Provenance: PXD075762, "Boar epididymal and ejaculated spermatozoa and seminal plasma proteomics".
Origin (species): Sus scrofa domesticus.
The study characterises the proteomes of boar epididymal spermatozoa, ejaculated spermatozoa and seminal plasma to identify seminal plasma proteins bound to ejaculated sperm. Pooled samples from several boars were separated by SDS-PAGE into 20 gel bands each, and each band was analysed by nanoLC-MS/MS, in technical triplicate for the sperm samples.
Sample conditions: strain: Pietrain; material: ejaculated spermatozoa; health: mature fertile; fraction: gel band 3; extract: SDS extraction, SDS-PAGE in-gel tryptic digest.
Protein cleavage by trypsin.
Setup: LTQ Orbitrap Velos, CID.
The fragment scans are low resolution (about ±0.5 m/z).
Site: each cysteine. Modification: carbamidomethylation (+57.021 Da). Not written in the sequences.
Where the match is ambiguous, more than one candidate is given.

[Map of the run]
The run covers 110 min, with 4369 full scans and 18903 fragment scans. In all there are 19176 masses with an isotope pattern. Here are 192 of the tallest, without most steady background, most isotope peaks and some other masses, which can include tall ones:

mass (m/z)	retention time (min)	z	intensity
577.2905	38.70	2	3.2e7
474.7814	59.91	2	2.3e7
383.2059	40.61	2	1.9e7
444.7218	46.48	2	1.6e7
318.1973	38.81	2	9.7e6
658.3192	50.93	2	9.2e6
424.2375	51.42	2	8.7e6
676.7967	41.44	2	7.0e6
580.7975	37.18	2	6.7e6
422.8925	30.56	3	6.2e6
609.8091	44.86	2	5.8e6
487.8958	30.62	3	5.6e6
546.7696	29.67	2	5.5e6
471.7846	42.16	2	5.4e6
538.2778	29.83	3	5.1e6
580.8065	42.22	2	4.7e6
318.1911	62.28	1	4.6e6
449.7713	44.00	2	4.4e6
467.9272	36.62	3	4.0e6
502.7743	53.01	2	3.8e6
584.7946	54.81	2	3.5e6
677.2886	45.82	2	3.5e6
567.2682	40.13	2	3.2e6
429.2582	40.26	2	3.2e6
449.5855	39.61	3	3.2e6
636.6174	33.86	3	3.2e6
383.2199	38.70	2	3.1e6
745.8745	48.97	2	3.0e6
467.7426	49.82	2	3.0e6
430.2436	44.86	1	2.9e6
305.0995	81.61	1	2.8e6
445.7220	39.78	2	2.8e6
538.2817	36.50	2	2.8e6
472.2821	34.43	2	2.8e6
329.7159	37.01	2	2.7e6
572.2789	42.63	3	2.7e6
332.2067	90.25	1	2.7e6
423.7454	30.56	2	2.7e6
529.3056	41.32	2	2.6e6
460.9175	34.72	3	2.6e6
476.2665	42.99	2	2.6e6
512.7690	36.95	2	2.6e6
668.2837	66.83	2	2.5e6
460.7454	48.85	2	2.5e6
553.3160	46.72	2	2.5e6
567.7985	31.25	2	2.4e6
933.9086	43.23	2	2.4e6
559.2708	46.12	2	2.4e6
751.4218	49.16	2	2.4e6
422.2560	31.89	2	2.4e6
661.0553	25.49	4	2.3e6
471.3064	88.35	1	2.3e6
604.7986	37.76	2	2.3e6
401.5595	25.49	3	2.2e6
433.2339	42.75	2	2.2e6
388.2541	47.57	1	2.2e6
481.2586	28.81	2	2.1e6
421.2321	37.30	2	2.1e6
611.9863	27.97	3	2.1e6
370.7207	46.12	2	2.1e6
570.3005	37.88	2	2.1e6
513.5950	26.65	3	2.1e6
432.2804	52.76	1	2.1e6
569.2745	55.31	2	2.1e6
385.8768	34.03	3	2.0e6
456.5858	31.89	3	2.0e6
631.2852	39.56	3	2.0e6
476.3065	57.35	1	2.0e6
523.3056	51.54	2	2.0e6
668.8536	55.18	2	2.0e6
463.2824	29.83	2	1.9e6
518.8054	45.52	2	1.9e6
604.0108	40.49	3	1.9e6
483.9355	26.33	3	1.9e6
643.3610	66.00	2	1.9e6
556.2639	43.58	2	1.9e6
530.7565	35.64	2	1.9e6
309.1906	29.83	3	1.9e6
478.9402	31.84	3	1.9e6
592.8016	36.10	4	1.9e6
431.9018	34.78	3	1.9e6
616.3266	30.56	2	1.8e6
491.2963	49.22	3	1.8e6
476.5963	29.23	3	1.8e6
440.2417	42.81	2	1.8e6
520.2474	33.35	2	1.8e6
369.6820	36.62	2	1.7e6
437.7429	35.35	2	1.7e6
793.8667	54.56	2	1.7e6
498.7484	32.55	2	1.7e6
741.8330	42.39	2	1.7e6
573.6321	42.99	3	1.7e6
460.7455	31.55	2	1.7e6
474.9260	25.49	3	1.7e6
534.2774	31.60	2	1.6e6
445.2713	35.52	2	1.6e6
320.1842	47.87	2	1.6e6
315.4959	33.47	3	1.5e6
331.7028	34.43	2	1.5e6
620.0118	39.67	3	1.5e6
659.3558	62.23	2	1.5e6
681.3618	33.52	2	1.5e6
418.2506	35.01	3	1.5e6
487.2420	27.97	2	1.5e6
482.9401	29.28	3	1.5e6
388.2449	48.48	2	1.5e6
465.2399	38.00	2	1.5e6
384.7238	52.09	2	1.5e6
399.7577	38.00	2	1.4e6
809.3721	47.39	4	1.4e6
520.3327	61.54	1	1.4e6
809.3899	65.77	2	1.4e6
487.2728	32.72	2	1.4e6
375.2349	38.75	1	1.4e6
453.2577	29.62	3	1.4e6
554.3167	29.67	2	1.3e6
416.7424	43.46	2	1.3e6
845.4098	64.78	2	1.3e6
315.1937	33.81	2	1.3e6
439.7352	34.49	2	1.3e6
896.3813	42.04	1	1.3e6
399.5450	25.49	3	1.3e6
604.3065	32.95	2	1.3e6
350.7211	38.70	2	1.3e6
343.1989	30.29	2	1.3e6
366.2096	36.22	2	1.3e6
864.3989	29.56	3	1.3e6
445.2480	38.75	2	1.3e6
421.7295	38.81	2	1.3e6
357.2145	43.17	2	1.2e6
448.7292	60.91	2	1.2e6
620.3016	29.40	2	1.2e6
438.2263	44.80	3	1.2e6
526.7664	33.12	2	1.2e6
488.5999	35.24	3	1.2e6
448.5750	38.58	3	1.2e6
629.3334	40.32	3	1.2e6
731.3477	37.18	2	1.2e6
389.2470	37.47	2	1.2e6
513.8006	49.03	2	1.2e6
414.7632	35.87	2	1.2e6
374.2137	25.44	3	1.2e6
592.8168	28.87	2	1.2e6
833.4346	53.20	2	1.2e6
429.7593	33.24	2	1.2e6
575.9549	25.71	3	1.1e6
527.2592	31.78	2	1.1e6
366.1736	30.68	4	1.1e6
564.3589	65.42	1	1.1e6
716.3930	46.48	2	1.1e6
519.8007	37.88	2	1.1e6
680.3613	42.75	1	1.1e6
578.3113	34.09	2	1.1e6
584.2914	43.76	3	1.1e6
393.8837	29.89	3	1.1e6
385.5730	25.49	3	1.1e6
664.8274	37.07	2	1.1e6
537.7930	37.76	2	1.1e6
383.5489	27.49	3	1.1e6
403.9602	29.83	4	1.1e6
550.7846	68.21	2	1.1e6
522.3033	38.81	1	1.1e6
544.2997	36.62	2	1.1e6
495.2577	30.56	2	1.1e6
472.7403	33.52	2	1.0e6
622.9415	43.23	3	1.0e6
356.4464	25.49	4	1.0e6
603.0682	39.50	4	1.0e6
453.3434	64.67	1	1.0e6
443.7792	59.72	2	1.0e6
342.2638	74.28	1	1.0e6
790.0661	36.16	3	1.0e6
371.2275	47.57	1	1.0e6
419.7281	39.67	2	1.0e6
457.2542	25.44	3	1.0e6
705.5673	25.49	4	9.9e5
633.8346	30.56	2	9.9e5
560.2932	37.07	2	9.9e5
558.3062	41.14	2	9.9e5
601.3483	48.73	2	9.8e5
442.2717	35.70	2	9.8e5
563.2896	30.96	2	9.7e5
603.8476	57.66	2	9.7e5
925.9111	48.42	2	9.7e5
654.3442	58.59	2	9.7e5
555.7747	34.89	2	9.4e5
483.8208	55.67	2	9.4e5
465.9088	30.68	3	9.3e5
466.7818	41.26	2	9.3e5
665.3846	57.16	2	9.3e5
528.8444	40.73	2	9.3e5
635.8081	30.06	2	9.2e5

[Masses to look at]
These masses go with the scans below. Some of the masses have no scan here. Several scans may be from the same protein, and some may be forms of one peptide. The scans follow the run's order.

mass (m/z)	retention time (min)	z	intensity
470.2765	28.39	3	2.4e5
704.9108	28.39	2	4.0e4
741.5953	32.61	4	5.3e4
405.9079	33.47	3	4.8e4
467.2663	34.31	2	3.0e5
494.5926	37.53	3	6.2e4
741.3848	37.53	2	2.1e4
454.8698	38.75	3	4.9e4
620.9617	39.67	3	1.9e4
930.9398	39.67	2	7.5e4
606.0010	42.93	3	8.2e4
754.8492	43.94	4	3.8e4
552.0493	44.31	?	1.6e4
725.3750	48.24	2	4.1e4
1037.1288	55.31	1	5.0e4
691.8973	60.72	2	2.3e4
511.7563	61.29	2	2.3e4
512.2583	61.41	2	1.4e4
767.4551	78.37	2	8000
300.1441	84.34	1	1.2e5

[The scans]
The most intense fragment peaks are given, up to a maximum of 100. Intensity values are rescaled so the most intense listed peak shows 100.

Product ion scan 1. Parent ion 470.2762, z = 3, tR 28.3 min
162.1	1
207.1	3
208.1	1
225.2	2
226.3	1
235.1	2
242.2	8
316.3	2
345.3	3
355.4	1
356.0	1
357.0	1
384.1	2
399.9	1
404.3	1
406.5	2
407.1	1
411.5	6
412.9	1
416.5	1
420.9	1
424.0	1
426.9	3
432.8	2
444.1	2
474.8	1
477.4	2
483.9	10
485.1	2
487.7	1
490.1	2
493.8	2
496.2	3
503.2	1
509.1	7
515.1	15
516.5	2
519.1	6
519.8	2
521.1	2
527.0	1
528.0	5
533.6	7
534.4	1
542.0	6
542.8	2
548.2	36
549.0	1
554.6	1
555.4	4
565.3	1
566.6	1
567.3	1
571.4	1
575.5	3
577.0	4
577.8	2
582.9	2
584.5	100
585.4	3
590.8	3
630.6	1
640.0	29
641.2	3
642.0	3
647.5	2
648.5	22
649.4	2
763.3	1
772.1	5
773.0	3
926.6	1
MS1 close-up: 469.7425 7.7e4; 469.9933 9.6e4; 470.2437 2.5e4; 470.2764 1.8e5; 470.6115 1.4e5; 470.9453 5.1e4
Candidates:
#1 IQLQQDKPLPTK | 99%
Marked peaks: y3 345.3 | y5 555.4 | y9 2+ 528.0 | y10 2+ 584.5 | y11 2+ 648.5 | b2 242.2 | b2-NH3 225.2

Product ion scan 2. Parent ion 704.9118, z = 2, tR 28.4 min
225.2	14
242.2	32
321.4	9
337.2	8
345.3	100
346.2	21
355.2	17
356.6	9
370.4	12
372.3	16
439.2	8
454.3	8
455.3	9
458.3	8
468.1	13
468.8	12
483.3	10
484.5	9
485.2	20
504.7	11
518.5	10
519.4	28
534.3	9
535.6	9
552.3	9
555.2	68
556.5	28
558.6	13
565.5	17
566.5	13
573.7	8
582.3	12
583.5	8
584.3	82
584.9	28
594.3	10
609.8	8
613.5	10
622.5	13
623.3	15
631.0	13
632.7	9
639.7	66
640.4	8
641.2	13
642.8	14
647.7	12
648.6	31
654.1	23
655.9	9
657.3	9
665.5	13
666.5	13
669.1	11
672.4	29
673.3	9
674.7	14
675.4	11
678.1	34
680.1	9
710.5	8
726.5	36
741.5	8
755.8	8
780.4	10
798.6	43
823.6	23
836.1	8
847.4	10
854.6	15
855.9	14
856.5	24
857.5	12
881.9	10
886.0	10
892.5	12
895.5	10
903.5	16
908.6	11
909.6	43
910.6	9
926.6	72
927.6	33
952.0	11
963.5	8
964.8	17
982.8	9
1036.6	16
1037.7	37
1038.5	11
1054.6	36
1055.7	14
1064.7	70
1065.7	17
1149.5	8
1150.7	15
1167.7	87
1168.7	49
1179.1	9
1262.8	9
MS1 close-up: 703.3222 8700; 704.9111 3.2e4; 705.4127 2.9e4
Same neutral mass as scan 1, in a different charge state and at about the same time. Shared peaks include scan 1's b2, y3, y5, y10 2+ and y11 2+.
Candidates:
#1 IQLQQDKPLPTK | 99%
Marked peaks: y3 345.3 | y4 458.3 | y5 555.2 | y7 798.6 | y8 926.6 | y9 1054.6 | y10 1167.7 | y10 2+ 584.3 | y11 2+ 648.6 | b2 242.2 | b3 355.2 | b4 483.3 | b6 726.5 | b7 854.6 | b9 1064.7 | b11 1262.8 | y6-H2O 665.5 | y7-H2O 780.4 | y8-H2O 908.6 | b2-NH3 225.2 | b3-H2O 337.2 | b5-NH3 594.3 | a4 455.3 | y8 iso1 927.6 | y9 iso1 1055.7 | b9 iso1 1065.7 | y10 iso1 1168.7

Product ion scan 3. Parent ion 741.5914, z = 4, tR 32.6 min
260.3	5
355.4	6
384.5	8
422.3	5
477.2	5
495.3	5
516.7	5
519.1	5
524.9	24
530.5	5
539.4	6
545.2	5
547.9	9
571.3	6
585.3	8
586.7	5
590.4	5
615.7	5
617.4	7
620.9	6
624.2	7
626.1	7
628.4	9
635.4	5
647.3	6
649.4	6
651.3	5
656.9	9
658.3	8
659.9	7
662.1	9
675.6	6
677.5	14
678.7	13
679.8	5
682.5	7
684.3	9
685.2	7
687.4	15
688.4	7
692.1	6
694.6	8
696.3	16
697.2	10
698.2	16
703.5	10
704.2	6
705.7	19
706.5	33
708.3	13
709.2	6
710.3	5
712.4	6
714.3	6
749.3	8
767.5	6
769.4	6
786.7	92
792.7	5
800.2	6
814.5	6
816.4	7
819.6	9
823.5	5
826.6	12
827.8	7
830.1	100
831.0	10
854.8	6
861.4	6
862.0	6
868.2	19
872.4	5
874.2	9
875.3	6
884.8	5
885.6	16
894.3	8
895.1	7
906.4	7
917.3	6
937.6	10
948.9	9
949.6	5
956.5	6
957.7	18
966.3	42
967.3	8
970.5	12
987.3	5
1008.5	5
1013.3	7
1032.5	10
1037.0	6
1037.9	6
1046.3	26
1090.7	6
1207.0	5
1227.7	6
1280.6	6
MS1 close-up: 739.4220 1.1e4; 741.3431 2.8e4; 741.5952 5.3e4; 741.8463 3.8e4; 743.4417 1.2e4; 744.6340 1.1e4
Candidates:
#1 DVKPEDTSCGSQSPSDLQSQ(+0.98)DTKPDLK | 65%
#2 DVKPEDTSCGSQSPSDLQ(+0.98)SQDTKPDLK | 20%
#3 DVKPEDTSCGSQSPSDLQSQDTKPDLK via the M+1 peak | 5%
Marked peaks, taking the likeliest candidate: y2 260.3 | y7 816.4 | y14 2+ 786.7 | y15 2+ 830.1 | y19 2+ 1046.3 | y19 3+ 698.2 | b6 684.3 | b8 872.4 | b13 2+ 696.3 | y16-H2O 2+ 885.6 | b13-H2O 2+ 687.4 | y16 2+ or b17-NH3 2+ 894.3 | b18-H2O 2+ or y18-H2O 2+ 957.7 | b18 2+ or y18 2+ 966.3 | y9 or b9 1032.5

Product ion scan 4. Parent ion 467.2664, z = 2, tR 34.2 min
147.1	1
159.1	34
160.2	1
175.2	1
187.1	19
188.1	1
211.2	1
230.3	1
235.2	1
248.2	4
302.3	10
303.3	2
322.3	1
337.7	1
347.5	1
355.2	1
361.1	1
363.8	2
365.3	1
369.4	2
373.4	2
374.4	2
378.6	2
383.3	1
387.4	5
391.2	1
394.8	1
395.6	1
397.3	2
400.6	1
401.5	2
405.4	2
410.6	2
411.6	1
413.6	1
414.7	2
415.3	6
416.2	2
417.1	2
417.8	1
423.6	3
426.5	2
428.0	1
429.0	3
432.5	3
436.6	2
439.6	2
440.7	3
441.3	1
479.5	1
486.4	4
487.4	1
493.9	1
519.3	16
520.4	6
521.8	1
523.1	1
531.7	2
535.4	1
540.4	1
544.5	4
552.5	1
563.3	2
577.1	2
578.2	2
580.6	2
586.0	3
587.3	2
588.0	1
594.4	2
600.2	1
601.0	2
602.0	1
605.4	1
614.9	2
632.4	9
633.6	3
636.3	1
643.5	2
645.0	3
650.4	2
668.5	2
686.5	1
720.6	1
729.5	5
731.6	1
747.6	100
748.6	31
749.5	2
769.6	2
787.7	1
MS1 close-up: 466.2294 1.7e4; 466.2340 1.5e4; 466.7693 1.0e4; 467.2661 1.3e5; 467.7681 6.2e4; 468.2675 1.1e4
Candidates:
#1 ETAIATSLK | 50%
Marked peaks: y5 519.3 | y6 632.4 | b3 302.3 | b4 415.3 | b5 486.4 | b6 587.3 | b4-H2O 397.3 | a4 387.4 | b4 iso1 416.2 | b5 iso1 487.4 | y5 iso1 520.4 | y6 iso1 633.6

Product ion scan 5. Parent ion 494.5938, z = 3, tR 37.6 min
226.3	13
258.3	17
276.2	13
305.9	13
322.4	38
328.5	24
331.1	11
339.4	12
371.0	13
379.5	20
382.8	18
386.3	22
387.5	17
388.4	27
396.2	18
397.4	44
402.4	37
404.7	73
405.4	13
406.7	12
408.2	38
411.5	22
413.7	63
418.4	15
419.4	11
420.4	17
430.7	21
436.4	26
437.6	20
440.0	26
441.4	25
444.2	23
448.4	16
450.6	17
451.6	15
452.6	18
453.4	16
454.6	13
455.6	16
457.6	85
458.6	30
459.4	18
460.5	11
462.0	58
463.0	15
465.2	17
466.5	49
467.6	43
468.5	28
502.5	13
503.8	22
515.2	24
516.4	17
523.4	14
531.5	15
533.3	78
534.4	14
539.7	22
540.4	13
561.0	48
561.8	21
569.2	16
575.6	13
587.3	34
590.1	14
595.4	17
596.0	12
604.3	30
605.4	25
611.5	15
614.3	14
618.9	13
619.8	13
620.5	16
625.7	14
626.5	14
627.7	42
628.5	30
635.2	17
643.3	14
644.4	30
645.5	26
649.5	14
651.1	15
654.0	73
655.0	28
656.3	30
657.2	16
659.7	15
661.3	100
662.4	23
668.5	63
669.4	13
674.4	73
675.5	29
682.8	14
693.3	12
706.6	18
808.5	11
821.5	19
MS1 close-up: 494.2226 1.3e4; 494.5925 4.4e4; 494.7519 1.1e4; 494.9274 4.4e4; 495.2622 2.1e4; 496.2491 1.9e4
Candidates:
#1 KPLFTSFQEEQK | 99%
Marked peaks: y4 533.3 | y5 661.3 | y6 808.5 | y6 2+ 404.7 | y7 2+ 448.4 | b2 226.3 | b5 587.3 | b6 674.4 | b7 821.5 | b7 2+ 411.5 | b10 2+ 604.3 | b11 2+ 668.5 | y4 iso1 534.4 | y5 iso1 662.4 | b6 iso1 675.5

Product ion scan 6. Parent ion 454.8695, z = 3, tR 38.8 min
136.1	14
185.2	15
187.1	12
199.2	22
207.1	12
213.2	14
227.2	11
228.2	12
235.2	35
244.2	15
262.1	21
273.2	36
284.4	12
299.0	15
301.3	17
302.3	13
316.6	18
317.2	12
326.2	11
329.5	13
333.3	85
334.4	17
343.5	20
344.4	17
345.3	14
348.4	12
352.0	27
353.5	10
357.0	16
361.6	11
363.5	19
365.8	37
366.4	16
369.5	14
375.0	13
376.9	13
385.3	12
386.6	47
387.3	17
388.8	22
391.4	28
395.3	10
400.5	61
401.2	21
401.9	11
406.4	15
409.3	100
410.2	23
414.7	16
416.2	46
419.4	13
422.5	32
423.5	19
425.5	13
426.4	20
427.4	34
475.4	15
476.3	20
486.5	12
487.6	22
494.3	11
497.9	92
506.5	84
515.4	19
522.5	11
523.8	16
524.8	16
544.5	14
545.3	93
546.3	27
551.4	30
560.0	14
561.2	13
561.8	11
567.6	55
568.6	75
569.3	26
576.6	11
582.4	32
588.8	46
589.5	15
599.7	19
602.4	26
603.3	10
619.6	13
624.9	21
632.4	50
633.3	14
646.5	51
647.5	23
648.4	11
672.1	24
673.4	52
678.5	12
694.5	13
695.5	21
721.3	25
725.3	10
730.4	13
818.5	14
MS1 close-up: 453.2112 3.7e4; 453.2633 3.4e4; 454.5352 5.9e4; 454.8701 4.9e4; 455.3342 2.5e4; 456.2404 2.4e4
Candidates:
#1 YHDWQSPDWK via the M+1 peak | 99%
Marked peaks: y2 333.3 | y4 545.3 | y5 632.4 | b2 301.3 | b3 416.2 | b4 602.4 | b5 730.4 | b5 2+ 365.8 | b6 2+ 409.3 | b8 2+ 515.4 | a2 273.2 | y9 3+ or b6-H2O 2+ 400.5 | y4 iso1 546.3 | b4 iso1 603.3 | y5 iso1 633.3

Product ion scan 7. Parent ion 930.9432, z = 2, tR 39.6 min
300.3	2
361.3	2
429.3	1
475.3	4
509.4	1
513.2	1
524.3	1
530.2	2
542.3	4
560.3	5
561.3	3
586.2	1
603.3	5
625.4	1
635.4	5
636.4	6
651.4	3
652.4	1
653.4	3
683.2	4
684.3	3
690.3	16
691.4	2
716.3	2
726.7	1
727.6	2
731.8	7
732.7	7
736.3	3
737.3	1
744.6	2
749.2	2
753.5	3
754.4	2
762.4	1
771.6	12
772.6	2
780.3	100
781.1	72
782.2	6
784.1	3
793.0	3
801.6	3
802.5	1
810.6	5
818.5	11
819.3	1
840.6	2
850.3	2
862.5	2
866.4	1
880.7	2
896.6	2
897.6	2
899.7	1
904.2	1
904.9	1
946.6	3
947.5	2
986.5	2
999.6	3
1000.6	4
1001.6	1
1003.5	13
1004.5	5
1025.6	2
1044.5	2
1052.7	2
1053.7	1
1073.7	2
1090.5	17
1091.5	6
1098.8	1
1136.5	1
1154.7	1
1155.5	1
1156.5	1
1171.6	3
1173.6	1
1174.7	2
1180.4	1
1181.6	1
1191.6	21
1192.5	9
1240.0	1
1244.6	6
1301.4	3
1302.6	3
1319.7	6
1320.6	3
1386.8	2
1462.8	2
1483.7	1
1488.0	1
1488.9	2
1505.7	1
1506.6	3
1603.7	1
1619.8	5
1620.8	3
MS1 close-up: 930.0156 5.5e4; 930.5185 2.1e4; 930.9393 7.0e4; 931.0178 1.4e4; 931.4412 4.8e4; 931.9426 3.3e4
Candidates:
#1 IQNWQTSGQQSQNWR | 99%
Marked peaks: y3 475.3 | y4 603.3 | y5 690.3 | y6 818.5 | y7 946.6 | y8 1003.5 | y9 1090.5 | y10 1191.6 | y11 1319.7 | y13 1619.8 | y13 2+ 810.6 | b4 542.3 | b6 771.6 | b10 1171.6 | y11-NH3 1302.6 | b5-NH3 653.4 | y5 iso1 691.4 | b6 iso1 772.6 | y6 iso1 819.3 | y7 iso1 947.5 | y8 iso1 1004.5 | y9 iso1 1091.5 | y10 iso1 1192.5 | y11 iso1 1320.6 | y13 iso1 1620.8

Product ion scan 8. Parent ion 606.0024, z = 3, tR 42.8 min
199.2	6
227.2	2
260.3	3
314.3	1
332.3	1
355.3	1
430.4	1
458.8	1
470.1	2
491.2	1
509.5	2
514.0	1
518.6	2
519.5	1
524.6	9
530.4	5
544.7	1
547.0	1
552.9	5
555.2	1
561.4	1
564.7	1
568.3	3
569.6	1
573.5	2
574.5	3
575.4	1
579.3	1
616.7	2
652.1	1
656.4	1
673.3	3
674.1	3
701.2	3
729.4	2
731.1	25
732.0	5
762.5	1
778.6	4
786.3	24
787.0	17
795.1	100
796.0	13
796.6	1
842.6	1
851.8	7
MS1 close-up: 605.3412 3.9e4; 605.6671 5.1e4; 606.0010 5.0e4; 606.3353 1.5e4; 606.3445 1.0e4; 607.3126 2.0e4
Candidates:
#1 LIQDLQSTGIQKDDLK via the M+1 peak | 99%
Marked peaks: y2 260.3 | y10 2+ 552.9 | y11 2+ 616.7 | y12 2+ 673.3 | y13 2+ 731.1 | y14 2+ 795.1 | y15 2+ 851.8 | y15 3+ 568.3 | b2 227.2 | b14 2+ 778.6 | y14-H2O 3+ 524.6 | a2 199.2 | y14-H2O 2+ or y14-NH3 2+ 786.3

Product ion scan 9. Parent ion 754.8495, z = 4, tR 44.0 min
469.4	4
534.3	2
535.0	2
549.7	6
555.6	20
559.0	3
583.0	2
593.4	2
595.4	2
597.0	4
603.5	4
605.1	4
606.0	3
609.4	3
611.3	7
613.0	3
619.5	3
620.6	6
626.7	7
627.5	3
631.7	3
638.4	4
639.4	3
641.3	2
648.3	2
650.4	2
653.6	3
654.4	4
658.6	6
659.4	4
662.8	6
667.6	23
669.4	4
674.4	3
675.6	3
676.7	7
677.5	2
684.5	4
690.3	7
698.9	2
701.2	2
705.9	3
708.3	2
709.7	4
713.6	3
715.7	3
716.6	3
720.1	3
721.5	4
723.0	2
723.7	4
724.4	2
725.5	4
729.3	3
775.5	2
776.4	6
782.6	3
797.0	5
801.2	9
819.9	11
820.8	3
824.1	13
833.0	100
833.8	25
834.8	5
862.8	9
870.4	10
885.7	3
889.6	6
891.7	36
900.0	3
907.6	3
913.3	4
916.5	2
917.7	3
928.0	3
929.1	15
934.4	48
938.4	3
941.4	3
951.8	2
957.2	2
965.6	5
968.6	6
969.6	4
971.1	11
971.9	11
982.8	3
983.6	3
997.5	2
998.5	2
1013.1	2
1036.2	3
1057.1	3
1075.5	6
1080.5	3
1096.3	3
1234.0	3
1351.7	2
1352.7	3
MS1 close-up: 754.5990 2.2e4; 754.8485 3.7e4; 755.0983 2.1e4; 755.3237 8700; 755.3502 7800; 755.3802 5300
Candidates:
#1 NTQSQATTDKYLPSLDM(+15.99)HSQDTSFQR via the M+1 peak | 90%
#2 NTQSQATTDKYLPSLDMH(+15.99)SQDTSFQR via the M+1 peak | 10%
Marked peaks, taking the likeliest candidate: y5 638.4 | y14 2+ 833.0 | y14 3+ 555.6 | y16 2+ 971.1 | y21 3+ 819.9 | y22 3+ 862.8 | y23 3+ 891.7 | y24 3+ 934.4 | b10 1075.5 | b12 1351.7 | b12-H2O 2+ 667.6

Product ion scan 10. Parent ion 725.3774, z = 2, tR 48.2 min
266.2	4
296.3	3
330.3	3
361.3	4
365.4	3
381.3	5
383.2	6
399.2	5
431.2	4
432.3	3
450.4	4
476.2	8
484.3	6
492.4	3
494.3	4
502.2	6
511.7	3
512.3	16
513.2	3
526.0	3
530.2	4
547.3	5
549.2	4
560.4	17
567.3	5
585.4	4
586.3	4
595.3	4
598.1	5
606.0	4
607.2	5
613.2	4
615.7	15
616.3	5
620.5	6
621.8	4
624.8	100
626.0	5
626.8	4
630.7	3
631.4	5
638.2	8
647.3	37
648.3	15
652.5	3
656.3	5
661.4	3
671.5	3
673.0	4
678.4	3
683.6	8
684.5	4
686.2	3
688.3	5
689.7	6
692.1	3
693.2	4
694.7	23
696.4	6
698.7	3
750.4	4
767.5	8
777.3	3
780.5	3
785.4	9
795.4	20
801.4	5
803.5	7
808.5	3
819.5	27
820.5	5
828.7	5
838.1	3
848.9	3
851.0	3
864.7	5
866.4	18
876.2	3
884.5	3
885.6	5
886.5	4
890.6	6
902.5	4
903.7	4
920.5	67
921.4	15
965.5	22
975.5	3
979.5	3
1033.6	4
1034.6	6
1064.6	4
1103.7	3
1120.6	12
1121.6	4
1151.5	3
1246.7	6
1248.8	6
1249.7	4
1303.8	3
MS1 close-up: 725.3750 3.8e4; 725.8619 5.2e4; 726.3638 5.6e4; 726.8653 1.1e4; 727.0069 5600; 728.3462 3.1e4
Candidates:
#1 SLESITTASENIGK | 99%
Marked peaks: y4 431.2 | y5 560.4 | y6 647.3 | y8 819.5 | y9 920.5 | y10 1033.6 | y11 1120.6 | b3 330.3 | b6 631.4 | b8 803.5 | b9 890.6 | b12 1246.7 | b13 1303.8 | y9-H2O 902.5 | b4-H2O 399.2 | b5-H2O 512.3 | b8-H2O 785.4 | b5-H2O iso1 513.2 | y6 iso1 648.3 | y8 iso1 820.5 | y9 iso1 921.4 | y11 iso1 1121.6

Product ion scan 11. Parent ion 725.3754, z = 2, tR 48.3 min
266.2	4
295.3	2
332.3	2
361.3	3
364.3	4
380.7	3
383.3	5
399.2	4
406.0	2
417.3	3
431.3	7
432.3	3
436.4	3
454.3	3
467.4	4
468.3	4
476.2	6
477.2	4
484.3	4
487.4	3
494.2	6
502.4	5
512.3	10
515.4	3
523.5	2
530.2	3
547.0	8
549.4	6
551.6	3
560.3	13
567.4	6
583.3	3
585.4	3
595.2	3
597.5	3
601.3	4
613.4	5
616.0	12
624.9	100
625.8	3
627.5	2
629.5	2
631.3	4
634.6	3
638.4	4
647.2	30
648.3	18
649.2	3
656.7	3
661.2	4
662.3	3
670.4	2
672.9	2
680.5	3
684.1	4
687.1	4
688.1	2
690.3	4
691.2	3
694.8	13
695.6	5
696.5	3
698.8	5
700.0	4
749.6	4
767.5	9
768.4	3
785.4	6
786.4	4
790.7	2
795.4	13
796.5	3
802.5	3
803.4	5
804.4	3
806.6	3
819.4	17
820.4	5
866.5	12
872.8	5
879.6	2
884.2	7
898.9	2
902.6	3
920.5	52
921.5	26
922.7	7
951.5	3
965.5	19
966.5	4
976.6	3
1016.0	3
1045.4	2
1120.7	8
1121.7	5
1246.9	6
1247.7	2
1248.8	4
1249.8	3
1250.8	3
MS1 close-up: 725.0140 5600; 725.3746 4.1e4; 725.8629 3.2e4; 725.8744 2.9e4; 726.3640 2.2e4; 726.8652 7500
Same precursor as scan 10 and at about the same time. Recurring here: scan 10's b6, b8, y4, y5, y6, y8, y9 and y11.
Candidates:
#1 SLESITTASENIGK | 99%
Marked peaks: y4 431.3 | y5 560.3 | y6 647.2 | y8 819.4 | y9 920.5 | y11 1120.7 | y12 2+ 624.9 | b4 417.3 | b5 530.2 | b6 631.3 | b8 803.4 | y8-NH3 802.5 | y9-H2O 902.6 | b4-H2O 399.2 | b5-H2O 512.3 | b6-H2O 613.4 | b8-H2O 785.4 | b8-H2O iso1 786.4 | b8 iso1 804.4 | y8 iso1 820.4 | y9 iso1 921.5 | y11 iso1 1121.7

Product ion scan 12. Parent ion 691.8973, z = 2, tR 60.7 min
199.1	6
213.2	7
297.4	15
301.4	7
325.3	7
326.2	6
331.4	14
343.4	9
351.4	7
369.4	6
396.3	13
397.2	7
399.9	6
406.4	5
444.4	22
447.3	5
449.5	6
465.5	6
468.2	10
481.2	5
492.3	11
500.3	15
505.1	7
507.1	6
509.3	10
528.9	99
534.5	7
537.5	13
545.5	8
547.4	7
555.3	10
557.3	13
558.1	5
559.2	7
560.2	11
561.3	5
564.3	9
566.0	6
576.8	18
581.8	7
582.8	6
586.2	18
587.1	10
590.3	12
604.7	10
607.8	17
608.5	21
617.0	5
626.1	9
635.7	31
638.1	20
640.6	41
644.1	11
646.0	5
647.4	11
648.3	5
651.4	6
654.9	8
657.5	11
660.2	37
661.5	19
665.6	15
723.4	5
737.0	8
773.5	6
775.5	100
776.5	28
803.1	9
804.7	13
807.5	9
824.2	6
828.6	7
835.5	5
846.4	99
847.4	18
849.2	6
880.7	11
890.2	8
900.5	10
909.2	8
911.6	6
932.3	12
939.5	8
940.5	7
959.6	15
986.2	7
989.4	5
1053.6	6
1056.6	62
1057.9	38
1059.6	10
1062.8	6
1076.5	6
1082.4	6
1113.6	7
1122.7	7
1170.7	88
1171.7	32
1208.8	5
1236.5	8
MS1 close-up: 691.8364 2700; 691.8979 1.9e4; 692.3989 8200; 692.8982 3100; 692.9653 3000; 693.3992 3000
Candidates:
#1 LVGGPLADTDIALK | 99%
Marked peaks: y3 331.4 | y4 444.4 | y7 775.5 | y8 846.4 | y9 959.6 | y10 1056.6 | y10 2+ 528.9 | y11 1113.6 | y11 2+ 557.3 | y12 1170.7 | y12 2+ 586.2 | y13 2+ 635.7 | b2 213.2 | b6 537.5 | b7 608.5 | b8 723.4 | b10 939.5 | y8-H2O 828.6 | b5-H2O 406.4 | a5 396.3 | a6 509.3 | y7 iso1 776.5 | y8 iso1 847.4 | y12 iso1 1171.7

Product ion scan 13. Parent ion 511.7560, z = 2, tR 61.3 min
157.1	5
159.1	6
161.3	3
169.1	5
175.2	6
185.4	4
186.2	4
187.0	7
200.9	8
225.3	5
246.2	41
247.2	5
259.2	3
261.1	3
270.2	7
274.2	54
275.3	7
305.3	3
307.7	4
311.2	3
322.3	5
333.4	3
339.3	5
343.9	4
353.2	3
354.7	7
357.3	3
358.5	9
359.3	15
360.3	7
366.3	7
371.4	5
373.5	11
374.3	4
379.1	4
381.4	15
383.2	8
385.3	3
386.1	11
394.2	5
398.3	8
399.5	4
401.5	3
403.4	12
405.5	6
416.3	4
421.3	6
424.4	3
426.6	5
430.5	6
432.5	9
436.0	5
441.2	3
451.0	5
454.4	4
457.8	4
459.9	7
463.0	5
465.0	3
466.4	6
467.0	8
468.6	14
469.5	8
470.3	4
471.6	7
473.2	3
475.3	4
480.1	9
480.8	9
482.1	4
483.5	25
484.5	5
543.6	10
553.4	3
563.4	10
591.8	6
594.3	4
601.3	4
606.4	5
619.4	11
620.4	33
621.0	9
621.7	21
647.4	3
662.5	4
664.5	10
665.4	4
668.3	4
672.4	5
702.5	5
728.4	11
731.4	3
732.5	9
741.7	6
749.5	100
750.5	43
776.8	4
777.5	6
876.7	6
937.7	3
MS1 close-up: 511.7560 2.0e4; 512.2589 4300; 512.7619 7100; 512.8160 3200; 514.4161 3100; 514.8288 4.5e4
Candidates:
#1 SWENFLAR | 80%
Marked peaks: y1 175.2 | y3 359.3 | y5 620.4 | y6 749.5 | y7 2+ 468.6 | b2 274.2 | b3 403.4 | b5 664.5 | b6 777.5 | y6-H2O 731.4 | y6-NH3 732.5 | b3-H2O 385.3 | b5-NH3 647.4 | y2 or a2 246.2 | Imm-W 159.1 | b5 iso1 665.4 | y6 iso1 750.5

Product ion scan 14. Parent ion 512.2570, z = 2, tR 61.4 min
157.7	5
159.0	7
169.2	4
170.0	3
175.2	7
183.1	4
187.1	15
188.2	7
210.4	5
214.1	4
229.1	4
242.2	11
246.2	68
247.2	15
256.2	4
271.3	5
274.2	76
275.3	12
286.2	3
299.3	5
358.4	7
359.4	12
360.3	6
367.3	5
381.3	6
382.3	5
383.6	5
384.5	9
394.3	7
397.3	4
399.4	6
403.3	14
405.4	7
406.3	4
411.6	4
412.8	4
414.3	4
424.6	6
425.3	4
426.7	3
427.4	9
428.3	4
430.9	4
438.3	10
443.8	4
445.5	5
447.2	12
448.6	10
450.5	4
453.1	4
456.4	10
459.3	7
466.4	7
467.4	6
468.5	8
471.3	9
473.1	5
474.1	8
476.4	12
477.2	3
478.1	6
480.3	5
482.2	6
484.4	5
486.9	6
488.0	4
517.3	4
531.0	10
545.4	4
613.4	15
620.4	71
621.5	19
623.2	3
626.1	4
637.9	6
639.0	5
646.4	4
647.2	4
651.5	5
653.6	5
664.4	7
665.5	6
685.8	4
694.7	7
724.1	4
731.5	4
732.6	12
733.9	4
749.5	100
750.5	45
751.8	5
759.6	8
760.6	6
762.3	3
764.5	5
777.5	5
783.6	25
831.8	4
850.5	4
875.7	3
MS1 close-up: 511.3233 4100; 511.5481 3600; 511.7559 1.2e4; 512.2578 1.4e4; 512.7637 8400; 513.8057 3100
Candidates:
#1 SWENFLAR via the M+1 peak | 99%
Marked peaks: y1 175.2 | y3 359.4 | y5 620.4 | y6 749.5 | y7 2+ 468.5 | b2 274.2 | b3 403.3 | b4 517.3 | b5 664.4 | b6 777.5 | b2-H2O 256.2 | b5-H2O 646.4 | a2 or y2 246.2 | y5 iso1 621.5 | y6 iso1 750.5

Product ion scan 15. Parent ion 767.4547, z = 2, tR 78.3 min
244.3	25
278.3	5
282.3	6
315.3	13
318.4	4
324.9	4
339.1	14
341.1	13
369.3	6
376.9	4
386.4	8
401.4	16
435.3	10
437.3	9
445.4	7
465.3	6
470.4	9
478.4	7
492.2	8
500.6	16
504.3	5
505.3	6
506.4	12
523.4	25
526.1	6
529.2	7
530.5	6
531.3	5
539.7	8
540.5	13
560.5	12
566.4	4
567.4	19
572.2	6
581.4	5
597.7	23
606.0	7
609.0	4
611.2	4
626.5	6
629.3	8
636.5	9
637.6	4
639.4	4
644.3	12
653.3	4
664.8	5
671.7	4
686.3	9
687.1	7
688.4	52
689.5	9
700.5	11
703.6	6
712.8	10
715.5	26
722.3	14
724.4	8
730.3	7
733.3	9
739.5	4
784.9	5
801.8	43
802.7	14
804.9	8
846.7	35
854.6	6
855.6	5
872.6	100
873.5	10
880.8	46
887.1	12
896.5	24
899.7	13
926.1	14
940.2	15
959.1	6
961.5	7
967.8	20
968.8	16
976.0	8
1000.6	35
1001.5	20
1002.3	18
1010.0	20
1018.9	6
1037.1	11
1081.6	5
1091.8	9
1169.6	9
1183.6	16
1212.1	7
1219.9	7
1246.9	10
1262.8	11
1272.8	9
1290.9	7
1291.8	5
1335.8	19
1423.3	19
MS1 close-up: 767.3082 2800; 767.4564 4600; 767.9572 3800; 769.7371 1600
Candidates:
#1 (-17.03)-QVLPLKALPFEAPK | 99%
Marked peaks: y2 244.3 | y3 315.3 | y6 688.4 | y7 801.8 | y7 2+ 401.4 | y8 872.6 | y9 1000.6 | y11 2+ 606.0 | b8 846.7 | b11 1219.9 | b12 1290.9 | y8-H2O 854.6 | b7-H2O 715.5 | b12-H2O 1272.8 | a5 506.4 | y6 iso1 689.5 | y7 iso1 802.7 | y8 iso1 873.5 | y9 iso1 1001.5 | b12 iso1 1291.8

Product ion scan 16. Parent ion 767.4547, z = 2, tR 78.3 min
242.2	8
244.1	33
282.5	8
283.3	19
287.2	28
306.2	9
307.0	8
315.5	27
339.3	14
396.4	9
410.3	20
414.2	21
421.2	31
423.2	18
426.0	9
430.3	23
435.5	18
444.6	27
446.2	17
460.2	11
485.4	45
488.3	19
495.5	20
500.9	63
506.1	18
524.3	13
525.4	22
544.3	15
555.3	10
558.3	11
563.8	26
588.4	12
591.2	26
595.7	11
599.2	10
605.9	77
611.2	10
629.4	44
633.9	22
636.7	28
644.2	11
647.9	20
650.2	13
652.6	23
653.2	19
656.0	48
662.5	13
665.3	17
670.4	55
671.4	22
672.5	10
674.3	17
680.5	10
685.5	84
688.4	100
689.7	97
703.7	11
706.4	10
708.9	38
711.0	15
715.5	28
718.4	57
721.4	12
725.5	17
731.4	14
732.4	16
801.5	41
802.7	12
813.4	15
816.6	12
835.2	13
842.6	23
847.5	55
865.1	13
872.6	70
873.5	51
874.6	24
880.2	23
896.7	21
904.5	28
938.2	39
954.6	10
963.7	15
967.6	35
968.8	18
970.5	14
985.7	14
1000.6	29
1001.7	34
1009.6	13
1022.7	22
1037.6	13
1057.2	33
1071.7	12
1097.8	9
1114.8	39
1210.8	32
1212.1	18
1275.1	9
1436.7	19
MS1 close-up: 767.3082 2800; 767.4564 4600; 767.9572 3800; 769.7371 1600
Same precursor as scan 15 and at about the same time. The peaks in common include that scan's y2, y6, y7, y8, y9 and y11 2+.
Candidates:
#1 (-17.03)-QVLPLKALPFEAPK | 99%
Marked peaks: y2 244.1 | y5 591.2 | y6 688.4 | y7 801.5 | y8 872.6 | y9 1000.6 | y9 2+ 500.9 | y11 1210.8 | y11 2+ 605.9 | b4 421.2 | b6 662.5 | y6-H2O 670.4 | b3-H2O 306.2 | b7-H2O 715.5 | y7 iso1 802.7

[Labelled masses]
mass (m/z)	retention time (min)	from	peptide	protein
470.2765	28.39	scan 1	IQLQQDKPLPTK	MS4A14
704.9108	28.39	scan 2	IQLQQDKPLPTK	MS4A14
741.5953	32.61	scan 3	DVKPEDTSCGSQSPSDLQSQ(+0.98)DTKPDLK (modification uncertain)	MS4A14
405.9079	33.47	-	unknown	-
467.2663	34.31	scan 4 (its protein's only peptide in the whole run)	ETAIATSLK (only a guess)	Uncharacterized protein (A0A481DRD4), if the peptide is right (rests on one peptide)
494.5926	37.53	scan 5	KPLFTSFQEEQK	CFAP69
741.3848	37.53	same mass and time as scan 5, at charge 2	KPLFTSFQEEQK	CFAP69
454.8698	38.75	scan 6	YHDWQSPDWK via the M+1 peak	MS4A14
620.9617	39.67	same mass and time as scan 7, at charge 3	IQNWQTSGQQSQNWR	MS4A14
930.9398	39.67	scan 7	IQNWQTSGQQSQNWR	MS4A14
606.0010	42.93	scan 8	LIQDLQSTGIQKDDLK via the M+1 peak	MS4A14
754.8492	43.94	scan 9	NTQSQATTDKYLPSLDM(+15.99)HSQDTSFQR via the M+1 peak (site uncertain)	MS4A14
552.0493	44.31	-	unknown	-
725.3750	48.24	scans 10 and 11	SLESITTASENIGK	CFAP69
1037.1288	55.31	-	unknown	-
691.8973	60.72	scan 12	LVGGPLADTDIALK	CFAP69
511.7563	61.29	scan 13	SWENFLAR (uncertain)	CFAP69, if the peptide is right
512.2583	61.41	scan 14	SWENFLAR via the M+1 peak	CFAP69
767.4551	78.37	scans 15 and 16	(-17.03)-QVLPLKALPFEAPK	MS4A14
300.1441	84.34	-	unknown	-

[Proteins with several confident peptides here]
- Scans 1, 2, 3, 6, 7, 8, 9, 15 and 16: 7 peptides of Membrane spanning 4-domains A14 (MS4A14, I3LD34). These scans cover residues 330-341, 398-437, 589-613, 714-740 and 747-762 of its 906 residues.
- Scans 5, 10, 11, 12 and 14: 4 peptides of Cilia and flagella associated protein 69 (CFAP69, A0A4X1UFI2). These scans cover residues 687-698, 781-794, 835-842 and 901-914 of its 941 residues. Scan 13 may belong here too.